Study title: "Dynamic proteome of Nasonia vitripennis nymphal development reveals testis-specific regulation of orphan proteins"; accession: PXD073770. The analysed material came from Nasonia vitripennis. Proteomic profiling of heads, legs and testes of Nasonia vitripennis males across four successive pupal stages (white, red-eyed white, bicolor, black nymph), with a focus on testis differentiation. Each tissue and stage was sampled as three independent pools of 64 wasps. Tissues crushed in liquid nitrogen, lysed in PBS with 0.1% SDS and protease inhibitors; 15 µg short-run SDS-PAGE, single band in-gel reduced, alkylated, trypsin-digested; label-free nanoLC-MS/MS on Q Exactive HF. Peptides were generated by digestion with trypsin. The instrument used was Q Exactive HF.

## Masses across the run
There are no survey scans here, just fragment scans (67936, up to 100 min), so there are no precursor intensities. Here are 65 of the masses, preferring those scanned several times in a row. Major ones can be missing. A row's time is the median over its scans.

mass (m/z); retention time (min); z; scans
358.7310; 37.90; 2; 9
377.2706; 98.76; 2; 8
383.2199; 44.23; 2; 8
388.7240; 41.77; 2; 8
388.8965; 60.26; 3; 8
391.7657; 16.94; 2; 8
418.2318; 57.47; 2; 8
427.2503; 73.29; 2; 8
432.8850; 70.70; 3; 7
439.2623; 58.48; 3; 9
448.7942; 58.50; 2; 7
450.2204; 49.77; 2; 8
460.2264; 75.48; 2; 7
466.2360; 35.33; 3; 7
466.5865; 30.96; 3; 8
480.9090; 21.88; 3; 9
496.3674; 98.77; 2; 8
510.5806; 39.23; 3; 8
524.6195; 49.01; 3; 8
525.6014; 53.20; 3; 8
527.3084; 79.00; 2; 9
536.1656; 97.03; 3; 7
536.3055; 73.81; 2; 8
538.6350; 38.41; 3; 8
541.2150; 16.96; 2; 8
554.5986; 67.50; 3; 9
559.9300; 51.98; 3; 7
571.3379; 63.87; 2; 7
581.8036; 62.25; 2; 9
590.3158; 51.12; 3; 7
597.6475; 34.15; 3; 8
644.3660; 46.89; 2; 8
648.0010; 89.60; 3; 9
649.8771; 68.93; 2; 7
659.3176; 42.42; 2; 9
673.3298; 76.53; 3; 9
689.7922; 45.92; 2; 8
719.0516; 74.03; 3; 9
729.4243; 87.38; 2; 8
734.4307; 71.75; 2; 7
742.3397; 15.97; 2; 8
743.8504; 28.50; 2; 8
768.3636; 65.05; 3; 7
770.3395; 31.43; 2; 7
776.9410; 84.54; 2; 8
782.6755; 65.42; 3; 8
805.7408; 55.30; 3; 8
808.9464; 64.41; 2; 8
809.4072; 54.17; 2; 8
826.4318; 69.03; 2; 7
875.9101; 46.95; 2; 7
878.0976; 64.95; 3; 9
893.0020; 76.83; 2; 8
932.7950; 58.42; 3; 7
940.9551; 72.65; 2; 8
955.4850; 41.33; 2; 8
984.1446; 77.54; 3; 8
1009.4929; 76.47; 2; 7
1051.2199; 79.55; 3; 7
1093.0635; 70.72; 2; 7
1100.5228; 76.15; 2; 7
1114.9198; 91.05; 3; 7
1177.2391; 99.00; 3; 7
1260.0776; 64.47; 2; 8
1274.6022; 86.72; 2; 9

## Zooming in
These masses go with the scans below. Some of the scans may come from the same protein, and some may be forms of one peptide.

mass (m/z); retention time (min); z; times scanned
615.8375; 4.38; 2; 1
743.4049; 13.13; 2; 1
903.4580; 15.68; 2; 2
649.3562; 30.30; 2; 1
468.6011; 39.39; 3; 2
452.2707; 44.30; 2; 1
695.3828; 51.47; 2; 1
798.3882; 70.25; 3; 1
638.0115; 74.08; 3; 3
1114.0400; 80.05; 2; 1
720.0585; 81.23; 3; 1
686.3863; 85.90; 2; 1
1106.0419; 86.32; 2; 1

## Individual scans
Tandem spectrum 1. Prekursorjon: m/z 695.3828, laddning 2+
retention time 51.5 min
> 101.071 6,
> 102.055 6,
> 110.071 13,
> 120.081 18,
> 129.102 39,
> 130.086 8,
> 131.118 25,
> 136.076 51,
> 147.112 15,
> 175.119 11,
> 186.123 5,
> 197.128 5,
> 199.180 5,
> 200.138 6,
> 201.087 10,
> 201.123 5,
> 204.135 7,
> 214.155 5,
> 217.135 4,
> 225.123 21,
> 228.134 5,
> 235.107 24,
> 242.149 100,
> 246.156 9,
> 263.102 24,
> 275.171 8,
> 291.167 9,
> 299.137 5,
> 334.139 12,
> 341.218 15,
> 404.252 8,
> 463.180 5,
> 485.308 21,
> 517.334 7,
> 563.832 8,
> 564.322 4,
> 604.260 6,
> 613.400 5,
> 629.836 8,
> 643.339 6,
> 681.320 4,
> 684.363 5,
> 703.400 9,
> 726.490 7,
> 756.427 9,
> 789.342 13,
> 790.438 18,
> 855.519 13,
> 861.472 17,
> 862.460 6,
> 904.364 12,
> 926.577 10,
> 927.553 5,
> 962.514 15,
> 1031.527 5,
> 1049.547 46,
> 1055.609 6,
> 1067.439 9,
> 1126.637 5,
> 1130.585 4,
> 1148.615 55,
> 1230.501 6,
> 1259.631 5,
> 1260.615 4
Matched peaks: 101.07: imm Q, 102.06: imm E, 129.10: y1-H2O, 130.09: y1-NH3, 147.11: y1, 200.14: internal QV-CO, 214.16: a2, 225.12: b2-NH3, 228.13: internal QV, 242.15: b2, 291.17: y3, 341.22: b3, 404.25: y4, 517.33: y5, 629.84: y13-H2O²⁺, 703.40: y7, 790.44: y8, 861.47: y9, 962.51: y10, 1031.53: y11-H2O, 1049.55: y11, 1148.62: y12
Best candidate: IQVSTASGELLGSK
Assignment confidence: almost certain
Not ruled out: nothing close

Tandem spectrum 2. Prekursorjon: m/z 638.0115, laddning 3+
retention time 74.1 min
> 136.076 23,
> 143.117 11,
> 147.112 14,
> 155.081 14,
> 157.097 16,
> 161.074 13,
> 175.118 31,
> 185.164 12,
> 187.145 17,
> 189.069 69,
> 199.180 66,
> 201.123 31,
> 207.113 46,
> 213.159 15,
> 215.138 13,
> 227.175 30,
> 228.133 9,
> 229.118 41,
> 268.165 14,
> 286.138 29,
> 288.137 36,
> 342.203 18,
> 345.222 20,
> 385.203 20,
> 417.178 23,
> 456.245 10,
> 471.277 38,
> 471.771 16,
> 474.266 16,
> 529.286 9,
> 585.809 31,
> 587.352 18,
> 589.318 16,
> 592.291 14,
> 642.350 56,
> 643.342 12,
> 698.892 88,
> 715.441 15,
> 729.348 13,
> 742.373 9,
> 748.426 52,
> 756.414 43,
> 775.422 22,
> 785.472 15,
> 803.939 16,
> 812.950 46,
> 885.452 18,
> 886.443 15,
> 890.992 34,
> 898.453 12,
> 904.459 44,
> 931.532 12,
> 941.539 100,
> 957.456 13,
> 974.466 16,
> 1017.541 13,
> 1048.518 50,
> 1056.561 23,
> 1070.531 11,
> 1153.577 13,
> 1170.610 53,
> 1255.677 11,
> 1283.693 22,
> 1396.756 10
Matched peaks: 157.10: internal GV, 161.07: a2, 175.12: y1, 185.16: internal VL-CO, 189.07: b2, 199.18: internal LI-CO, 201.12: internal VE-CO, 213.16: internal VL, 227.18: internal LI, 228.13: internal IN, 229.12: internal VE, 286.14: internal GVE, 288.14: b3, 342.20: internal EVL, 345.22: y3, 417.18: b4, 456.25: internal LIND, 471.28: y8²⁺, 474.27: y4, 585.81: y10²⁺, 587.35: y5, 642.35: y11²⁺, 698.89: y12²⁺, 715.44: y6, 748.43: y13²⁺, 803.94: y14-H2O²⁺, 812.95: y14²⁺, 890.99: y16²⁺, 941.54: y8, 1056.56: y9, 1153.58: y10-NH3, 1170.61: y10, 1283.69: y11
Best candidate: MGVEVLINDPEKLEGIR
Assignment confidence: almost certain
Not ruled out: nothing close

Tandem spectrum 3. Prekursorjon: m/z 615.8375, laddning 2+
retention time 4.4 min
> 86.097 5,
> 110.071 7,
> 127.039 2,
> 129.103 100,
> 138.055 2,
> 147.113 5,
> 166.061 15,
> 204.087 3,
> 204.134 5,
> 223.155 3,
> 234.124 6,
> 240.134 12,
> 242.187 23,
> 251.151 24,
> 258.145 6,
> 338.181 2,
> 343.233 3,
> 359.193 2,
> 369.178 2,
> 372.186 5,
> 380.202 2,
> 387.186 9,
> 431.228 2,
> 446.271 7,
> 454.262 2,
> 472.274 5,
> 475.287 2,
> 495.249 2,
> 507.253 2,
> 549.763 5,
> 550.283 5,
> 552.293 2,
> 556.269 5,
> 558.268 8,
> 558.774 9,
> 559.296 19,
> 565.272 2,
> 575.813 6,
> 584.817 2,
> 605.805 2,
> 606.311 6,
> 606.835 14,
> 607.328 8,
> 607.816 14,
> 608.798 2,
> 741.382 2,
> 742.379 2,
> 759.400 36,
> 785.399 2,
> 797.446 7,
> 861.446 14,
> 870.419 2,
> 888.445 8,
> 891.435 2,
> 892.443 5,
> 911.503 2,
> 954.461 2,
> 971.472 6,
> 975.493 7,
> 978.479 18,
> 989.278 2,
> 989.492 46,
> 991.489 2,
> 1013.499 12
Matched peaks: 86.10: imm L/I, 129.10: y1-H2O, 147.11: y1, 204.13: y2, 242.19: b2, 343.23: b3, 359.19: internal KTE, 380.20: y7²⁺, 446.27: y4, 454.26: b4-H2O, 472.27: b4, 495.25: y9²⁺, 550.28: y10-H2O²⁺, 552.29: b5-NH3, 556.27: internal PTDNK, 559.30: y10²⁺, 606.84: precursor-H2O²⁺, 607.33: precursor-NH3²⁺, 741.38: y7-H2O, 742.38: y7-NH3, 759.40: y7, 785.40: b7, 870.42: y8-H2O, 888.45: y8, 971.47: y9-H2O, 989.49: y9
Best candidate: IKTEPTDNKGK
Assignment confidence: almost certain
Not ruled out: nothing close

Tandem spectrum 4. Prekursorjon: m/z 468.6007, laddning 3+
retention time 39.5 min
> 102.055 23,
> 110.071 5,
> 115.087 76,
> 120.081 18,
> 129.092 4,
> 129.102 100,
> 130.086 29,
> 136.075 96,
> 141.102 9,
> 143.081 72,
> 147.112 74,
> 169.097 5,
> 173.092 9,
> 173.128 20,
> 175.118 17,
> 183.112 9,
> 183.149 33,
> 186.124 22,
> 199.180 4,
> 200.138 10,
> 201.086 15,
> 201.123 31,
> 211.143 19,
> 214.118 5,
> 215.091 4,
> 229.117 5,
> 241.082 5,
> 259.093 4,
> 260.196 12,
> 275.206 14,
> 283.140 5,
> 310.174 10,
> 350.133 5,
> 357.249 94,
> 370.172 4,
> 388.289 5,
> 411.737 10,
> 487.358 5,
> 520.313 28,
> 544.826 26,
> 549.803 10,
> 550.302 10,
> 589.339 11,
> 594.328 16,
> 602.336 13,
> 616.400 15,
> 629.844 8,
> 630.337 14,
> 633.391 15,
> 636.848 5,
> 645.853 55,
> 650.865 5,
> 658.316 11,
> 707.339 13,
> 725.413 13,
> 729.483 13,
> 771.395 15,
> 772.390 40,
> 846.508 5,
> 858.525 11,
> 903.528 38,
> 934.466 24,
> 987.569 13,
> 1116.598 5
Matched peaks: 129.10: y1-H2O, 130.09: y1-NH3, 136.08: imm Y, 147.11: y1, 173.13: a2, 183.11: b2-H2O, 183.15: internal PI-CO, 186.12: internal GK, 201.12: b2, 211.14: internal PI, 260.20: y2, 357.25: y3, 520.31: y4, 544.83: y10²⁺, 602.34: y11²⁺, 633.39: y5, 636.85: y12-H2O²⁺, 645.85: y12²⁺, 771.40: b8, 846.51: y7, 903.53: y8
Best candidate: ISDGKGNVLYPIK
Assignment confidence: almost certain
Not ruled out: nothing close
Another precursor seems to contribute: AAAAEEEIEVLKK [z=3] - 143.08: b2, 214.12: b3, 275.21: y2, 388.29: y3, 487.36: y4, 616.40: y5, 729.48: y6, 858.53: y7, 987.57: y8

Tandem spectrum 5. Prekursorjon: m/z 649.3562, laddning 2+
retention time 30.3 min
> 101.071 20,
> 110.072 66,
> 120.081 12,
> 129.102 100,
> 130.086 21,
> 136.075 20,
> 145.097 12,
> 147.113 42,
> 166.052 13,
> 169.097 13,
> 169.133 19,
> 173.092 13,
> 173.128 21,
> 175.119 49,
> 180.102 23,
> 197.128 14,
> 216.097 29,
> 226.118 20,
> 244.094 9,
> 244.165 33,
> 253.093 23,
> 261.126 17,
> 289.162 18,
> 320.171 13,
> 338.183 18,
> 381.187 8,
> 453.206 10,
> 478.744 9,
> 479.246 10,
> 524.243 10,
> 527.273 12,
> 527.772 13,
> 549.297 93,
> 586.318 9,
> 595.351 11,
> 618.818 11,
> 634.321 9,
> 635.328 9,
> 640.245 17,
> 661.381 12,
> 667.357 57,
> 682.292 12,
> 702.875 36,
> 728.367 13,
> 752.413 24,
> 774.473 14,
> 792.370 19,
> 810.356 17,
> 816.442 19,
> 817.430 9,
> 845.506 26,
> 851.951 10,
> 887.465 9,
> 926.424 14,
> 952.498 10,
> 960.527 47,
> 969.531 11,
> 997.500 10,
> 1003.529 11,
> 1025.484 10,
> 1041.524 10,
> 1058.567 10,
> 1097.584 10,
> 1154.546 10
Matched peaks: 110.07: imm H, 173.13: a2, 175.12: y1, 320.17: b3-H2O, 338.18: b3, 453.21: b4, 524.24: b5, 549.30: y9²⁺, 661.38: y5, 774.47: y6, 845.51: y7, 960.53: y8, 1097.58: y9
Best candidate: SIHDALC[Carbamidomethyl]VVKR
Assignment confidence: almost certain
Not ruled out: nothing close

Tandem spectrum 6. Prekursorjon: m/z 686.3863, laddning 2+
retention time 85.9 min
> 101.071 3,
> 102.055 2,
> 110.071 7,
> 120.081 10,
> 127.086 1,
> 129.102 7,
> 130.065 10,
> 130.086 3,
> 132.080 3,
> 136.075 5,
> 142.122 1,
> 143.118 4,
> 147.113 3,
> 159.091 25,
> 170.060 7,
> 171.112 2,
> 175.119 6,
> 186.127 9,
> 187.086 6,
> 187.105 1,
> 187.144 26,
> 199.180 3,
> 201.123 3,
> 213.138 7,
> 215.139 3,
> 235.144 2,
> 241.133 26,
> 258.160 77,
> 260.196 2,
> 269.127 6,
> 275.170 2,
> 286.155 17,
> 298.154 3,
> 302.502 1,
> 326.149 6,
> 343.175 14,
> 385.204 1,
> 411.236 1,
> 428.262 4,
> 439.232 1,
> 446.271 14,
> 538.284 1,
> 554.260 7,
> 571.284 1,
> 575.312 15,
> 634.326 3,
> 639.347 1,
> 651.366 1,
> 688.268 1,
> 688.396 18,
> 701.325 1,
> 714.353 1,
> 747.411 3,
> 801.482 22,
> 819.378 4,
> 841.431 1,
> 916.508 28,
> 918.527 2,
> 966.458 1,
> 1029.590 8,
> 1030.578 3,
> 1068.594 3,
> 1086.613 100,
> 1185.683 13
Matched peaks: 102.06: imm E, 143.12: internal GL-CO, 159.09: imm W, 171.11: internal GL, 175.12: y1, 187.14: internal TI-CO, 215.14: internal TI, 258.16: a2, 286.16: b2, 343.18: b3, 428.26: y4-H2O, 446.27: y4, 571.28: b5, 575.31: y5, 688.40: y6, 801.48: y7, 916.51: y8, 1029.59: y9, 1068.59: y10-H2O, 1086.61: y10, 1185.68: y11
Best candidate: WVGLDLLEGTIR
Assignment confidence: almost certain
Not ruled out: nothing close

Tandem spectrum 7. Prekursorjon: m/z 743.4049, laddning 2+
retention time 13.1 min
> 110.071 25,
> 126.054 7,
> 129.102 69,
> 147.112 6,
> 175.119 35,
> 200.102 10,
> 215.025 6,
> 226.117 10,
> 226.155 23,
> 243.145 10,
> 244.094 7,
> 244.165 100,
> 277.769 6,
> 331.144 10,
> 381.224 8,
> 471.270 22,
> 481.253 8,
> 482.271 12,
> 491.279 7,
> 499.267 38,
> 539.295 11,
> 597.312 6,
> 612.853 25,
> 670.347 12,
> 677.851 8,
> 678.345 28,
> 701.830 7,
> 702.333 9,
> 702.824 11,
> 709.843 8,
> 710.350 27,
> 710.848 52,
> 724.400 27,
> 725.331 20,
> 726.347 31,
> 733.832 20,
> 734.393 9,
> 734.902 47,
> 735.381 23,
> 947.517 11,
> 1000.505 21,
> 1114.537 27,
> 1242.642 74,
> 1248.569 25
Matched peaks: 129.10: y1-H2O, 147.11: y1, 226.16: y2-H2O, 244.17: y2, 482.27: internal RLPD, 539.30: b5, 670.35: b13²⁺, 734.39: precursor-H2O²⁺, 734.90: precursor-NH3²⁺, 947.52: y9, 1000.51: b10, 1114.54: b11, 1242.64: b12
Best candidate: GRLPDTTSTANKPK
Assignment confidence: highly likely
Not ruled out: nothing close

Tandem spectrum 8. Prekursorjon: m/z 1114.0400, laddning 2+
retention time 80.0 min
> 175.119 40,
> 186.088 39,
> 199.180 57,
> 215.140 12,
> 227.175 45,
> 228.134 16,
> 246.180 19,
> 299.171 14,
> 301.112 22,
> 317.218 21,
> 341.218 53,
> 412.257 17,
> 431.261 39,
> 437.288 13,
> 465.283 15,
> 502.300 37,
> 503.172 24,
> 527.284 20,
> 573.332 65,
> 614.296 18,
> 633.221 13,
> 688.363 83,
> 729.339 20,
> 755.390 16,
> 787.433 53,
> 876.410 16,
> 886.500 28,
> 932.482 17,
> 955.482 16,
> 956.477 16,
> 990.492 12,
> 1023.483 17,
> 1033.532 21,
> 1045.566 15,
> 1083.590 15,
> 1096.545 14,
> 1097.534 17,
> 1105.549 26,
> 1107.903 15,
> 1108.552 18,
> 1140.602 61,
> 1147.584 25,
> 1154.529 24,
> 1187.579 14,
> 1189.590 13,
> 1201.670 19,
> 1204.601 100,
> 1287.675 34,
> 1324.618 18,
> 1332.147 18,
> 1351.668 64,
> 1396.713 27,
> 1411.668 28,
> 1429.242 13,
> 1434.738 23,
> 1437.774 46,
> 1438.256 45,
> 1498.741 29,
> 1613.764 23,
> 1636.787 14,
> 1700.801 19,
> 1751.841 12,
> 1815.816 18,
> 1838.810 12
Matched peaks: 186.09: internal NA, 199.18: a2, 227.18: b2, 228.13: internal IN, 246.18: y2, 299.17: internal INA, 301.11: internal NAD, 317.22: y3, 341.22: b3, 412.26: b4, 431.26: y4, 502.30: y5, 527.28: b5, 573.33: y6, 688.36: y7, 729.34: b7, 787.43: y8, 876.41: b8, 886.50: y9, 1023.48: b9, 1033.53: y10, 1140.60: y12-CH4SO, 1147.58: y11, 1187.58: y12-NH3, 1204.60: y12, 1287.68: y13-CH4SO, 1351.67: y13, 1434.74: y14-CH4SO, 1498.74: y14, 1613.76: y15, 1636.79: y16-CH4SO, 1700.80: y16, 1815.82: y17
Best candidate: IINADSDFFGNM[Oxidation]VVDAANAVK
Assignment confidence: almost certain
Not ruled out: nothing close

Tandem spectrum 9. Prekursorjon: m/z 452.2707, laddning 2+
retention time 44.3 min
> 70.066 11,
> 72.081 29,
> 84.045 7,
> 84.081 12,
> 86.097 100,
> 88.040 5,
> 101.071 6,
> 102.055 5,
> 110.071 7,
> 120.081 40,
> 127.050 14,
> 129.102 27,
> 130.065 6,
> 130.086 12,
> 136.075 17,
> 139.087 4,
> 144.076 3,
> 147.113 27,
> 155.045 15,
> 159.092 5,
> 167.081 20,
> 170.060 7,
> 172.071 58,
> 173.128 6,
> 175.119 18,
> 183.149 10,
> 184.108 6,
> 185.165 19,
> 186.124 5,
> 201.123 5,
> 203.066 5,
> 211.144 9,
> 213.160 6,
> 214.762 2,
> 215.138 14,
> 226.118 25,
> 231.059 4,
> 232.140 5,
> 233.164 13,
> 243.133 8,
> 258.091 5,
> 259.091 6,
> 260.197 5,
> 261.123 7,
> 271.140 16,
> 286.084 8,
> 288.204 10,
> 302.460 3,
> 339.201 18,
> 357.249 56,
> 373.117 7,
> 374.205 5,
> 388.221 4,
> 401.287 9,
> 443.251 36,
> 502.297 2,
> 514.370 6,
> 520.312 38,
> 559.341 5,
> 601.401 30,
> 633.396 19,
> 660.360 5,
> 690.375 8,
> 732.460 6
Against scan 4, the neutral mass is about 500.25 Da lighter. Recurring here: that scan's y1, y2, y3, y4 and y5. Moved by the same mass: scan 4's b8 to 271.14 (b3 here).
Matched peaks: 70.07: imm P, 72.08: imm V, 84.08: imm K-NH3, 86.10: imm L/I, 129.10: y1-H2O, 130.09: y1-NH3, 136.08: imm Y, 144.08: a2, 147.11: y1, 155.05: b2-NH3, 172.07: b2, 183.15: internal PI-CO, 185.17: internal VL-CO, 211.14: internal PI, 213.16: internal VL, 260.20: y2, 261.12: internal YP, 271.14: b3, 357.25: y3, 374.21: internal LYP, 520.31: y4, 633.40: y5, 732.46: y6
Best candidate: GNVLYPIK
Assignment confidence: almost certain
Not ruled out: nothing close

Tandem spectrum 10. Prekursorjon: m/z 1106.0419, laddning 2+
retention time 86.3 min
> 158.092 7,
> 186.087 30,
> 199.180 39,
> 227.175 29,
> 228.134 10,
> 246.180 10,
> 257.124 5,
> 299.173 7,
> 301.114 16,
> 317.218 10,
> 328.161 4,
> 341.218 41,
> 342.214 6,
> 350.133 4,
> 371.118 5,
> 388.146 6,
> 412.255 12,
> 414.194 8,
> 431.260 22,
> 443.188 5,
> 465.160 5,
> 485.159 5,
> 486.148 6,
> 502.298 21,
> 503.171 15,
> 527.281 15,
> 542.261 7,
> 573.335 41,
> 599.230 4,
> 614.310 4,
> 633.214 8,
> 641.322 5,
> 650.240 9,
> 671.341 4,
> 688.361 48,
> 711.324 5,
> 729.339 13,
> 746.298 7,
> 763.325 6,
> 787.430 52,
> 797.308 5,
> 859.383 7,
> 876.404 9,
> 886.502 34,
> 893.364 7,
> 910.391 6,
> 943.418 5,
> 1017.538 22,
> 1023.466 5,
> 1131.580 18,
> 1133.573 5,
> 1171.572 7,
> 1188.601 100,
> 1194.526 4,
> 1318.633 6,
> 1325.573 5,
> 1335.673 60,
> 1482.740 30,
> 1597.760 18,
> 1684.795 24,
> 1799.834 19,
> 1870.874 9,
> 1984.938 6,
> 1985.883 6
Compared with scan 8, this peptide measures about 16.00 Da lighter. The peaks in common include scan 8's y2, y3, y4, y5, y6, y7, y8 and y9. Moved by the same mass: that scan's y10 to 1017.54, y11 to 1131.58, y12 to 1188.60, y13 to 1335.67, y14 to 1482.74.
Matched peaks: 158.09: internal NA-CO, 186.09: internal NA, 199.18: a2, 227.18: b2, 228.13: internal IN, 246.18: y2, 257.12: internal AAN, 299.17: internal INA, 301.11: internal NAD, 317.22: y3, 328.16: internal AANA, 341.22: b3, 350.13: internal SDF, 388.15: internal NADS, 412.26: b4, 431.26: y4, 465.16: internal DSDF, 502.30: y5, 527.28: b5, 573.34: y6, 614.31: b6, 671.34: y7-NH3, 688.36: y7, 711.32: b7-H2O, 729.34: b7, 787.43: y8, 859.38: b8-NH3, 876.40: b8, 886.50: y9, 1017.54: y10, 1023.47: b9, 1131.58: y11, 1171.57: y12-NH3, 1188.60: y12, 1318.63: y13-NH3, 1325.57: b12, 1335.67: y13, 1482.74: y14, 1597.76: y15, 1684.80: y16, 1799.83: y17, 1870.87: y18
Best candidate: IINADSDFFGNMVVDAANAVK
Assignment confidence: almost certain
Not ruled out: nothing close

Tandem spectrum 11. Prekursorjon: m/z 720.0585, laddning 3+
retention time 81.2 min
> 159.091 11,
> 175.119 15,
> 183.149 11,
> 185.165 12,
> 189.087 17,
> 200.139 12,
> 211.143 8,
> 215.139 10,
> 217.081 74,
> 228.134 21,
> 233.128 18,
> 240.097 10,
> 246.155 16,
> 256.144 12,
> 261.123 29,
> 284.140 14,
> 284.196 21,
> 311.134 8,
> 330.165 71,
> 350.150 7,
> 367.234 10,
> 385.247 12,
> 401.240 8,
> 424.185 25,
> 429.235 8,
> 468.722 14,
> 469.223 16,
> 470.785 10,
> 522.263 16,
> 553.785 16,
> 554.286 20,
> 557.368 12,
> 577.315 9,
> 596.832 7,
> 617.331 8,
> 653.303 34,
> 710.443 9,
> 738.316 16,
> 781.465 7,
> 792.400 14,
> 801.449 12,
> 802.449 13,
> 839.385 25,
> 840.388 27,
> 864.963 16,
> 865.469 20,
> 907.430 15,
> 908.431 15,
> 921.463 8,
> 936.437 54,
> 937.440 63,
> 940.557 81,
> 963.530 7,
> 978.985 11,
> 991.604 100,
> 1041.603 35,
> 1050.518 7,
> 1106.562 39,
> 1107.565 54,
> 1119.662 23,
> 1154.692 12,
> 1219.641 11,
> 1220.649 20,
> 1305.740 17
Matched peaks: 159.09: imm W, 175.12: y1, 189.09: a2, 217.08: b2, 330.17: b3, 401.24: a4, 424.19: internal PYY, 429.24: b4, 781.47: y7, 864.96: y14²⁺, 865.47: y14²⁺ isotope, 991.60: y9, 1119.66: y10, 1305.74: y11
Best candidate: SELVPYYWQPLASHVVLR selected as M+1
Assignment confidence: almost certain
Not ruled out: nothing close

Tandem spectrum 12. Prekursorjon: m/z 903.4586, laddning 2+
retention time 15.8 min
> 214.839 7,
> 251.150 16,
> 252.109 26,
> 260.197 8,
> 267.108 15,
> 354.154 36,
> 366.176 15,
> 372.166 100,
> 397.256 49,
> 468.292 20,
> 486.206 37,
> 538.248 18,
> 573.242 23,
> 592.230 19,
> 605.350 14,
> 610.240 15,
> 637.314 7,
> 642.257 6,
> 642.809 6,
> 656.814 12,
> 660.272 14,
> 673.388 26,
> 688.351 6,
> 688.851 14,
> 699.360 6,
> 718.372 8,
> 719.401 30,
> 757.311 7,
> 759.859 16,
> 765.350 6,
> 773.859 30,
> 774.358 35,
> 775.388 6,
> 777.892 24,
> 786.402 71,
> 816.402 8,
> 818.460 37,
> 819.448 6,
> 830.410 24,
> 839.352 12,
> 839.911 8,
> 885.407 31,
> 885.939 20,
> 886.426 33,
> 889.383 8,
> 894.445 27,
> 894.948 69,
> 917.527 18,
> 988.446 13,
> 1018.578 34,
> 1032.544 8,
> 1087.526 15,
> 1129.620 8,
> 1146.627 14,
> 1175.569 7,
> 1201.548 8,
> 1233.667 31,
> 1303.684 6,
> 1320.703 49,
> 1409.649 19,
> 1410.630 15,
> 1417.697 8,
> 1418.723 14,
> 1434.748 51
Matched peaks: 251.15: internal HL, 252.11: internal HN, 260.20: y2, 354.15: b3-H2O, 372.17: b3, 397.26: y3, 468.29: y4, 486.21: b4, 573.24: b5, 605.35: y5, 642.26: b6-H2O, 660.27: b6, 719.40: y6, 765.35: b14-NH3²⁺, 773.86: b14²⁺, 774.36: b14²⁺ isotope, 777.89: y14-NH3²⁺, 786.40: y14²⁺, 818.46: y7, 830.41: b15²⁺, 889.38: b8, 894.45: precursor-H2O²⁺, 894.95: precursor-NH3²⁺, 917.53: y8, 988.45: b9, 1018.58: y9, 1087.53: b10, 1129.62: y10-NH3, 1146.63: y10, 1201.55: b11, 1233.67: y11, 1303.68: y12-NH3, 1320.70: y12, 1409.65: b13, 1417.70: y13-NH3, 1434.75: y13
Best candidate: AYHNSSQTVVNHAHLK
Assignment confidence: almost certain
Not ruled out: nothing close

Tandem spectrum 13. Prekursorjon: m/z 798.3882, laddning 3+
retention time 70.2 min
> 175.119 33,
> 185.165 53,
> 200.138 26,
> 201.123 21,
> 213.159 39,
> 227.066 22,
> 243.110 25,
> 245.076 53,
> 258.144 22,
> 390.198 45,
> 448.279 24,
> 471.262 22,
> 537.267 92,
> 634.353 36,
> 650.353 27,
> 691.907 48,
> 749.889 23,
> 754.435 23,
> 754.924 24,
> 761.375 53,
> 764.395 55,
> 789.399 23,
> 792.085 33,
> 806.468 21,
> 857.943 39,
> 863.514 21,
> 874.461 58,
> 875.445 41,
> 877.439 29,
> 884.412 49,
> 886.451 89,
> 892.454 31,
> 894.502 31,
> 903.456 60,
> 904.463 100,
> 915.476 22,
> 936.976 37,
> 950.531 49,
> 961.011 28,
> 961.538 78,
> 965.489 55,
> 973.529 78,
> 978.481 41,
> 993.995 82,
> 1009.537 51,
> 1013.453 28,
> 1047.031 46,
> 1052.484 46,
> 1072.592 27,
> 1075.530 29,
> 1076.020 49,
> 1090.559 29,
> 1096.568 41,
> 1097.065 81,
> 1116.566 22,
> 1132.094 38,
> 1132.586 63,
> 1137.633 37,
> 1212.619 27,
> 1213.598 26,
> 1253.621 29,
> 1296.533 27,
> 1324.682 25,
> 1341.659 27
Matched peaks: 258.14: y2-H2O, 390.20: y3, 537.27: y4, 650.35: y5, 764.40: y6, 806.47: b7, 892.45: y7, 950.53: b9, 1052.48: y8, 1212.62: b11, 1341.66: b12
Best candidate: KPPIEQLGSFDEC[Carbamidomethyl]QNIFNEK
Assignment confidence: almost certain
Not ruled out: nothing close

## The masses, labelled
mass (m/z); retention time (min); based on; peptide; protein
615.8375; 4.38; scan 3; IKTEPTDNKGK; Chromo domain-containing protein (A0A7M7Q2S7)
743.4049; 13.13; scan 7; GRLPDTTSTANKPK; Chromo domain-containing protein (A0A7M7Q2S7)
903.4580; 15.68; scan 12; AYHNSSQTVVNHAHLK; T-complex protein 1 subunit alpha (A0A7M7G490)
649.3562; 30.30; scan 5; SIHDALC[Carbamidomethyl]VVKR; T-complex protein 1 subunit alpha (A0A7M7G490)
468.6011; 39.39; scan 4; ISDGKGNVLYPIK; T-complex protein 1 subunit alpha (A0A7M7G490)
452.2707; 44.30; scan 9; GNVLYPIK; T-complex protein 1 subunit alpha (A0A7M7G490)
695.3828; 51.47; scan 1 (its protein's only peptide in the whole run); IQVSTASGELLGSK; Carboxylic ester hydrolase (A0A7M6UDJ1) (rests on one peptide)
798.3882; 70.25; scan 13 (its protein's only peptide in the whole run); KPPIEQLGSFDEC[Carbamidomethyl]QNIFNEK; Small ribosomal subunit protein bS16m (A0A7M7Q8W3) (rests on one peptide)
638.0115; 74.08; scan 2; MGVEVLINDPEKLEGIR; T-complex protein 1 subunit alpha (A0A7M7G490)
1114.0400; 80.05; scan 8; IINADSDFFGNM[Oxidation]VVDAANAVK; T-complex protein 1 subunit alpha (A0A7M7G490)
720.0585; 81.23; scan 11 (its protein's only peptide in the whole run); SELVPYYWQPLASHVVLR selected as M+1; Carboxylic ester hydrolase (A0A7M6UDJ1) (rests on one peptide)
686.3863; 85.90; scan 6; WVGLDLLEGTIR; T-complex protein 1 subunit alpha (A0A7M7G490)
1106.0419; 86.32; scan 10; IINADSDFFGNMVVDAANAVK; T-complex protein 1 subunit alpha (A0A7M7G490)

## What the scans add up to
- Scans 1 and 11: 2 peptides of Carboxylic ester hydrolase (100124192, A0A7M6UDJ1). These scans cover residues 9-22 and 488-505 of its 536 residues.
- Scans 2, 4, 5, 6, 8, 9, 10 and 12: 7 peptides of T-complex protein 1 subunit alpha (100115577, A0A7M7G490). These scans cover residues 163-196, 251-267, 394-404 and 472-499 of its 557 residues.
- Scans 3 and 7: 2 peptides of Chromo domain-containing protein (A0A7M7Q2S7). These scans cover residues 176-186 and 735-748 of its 1190 residues.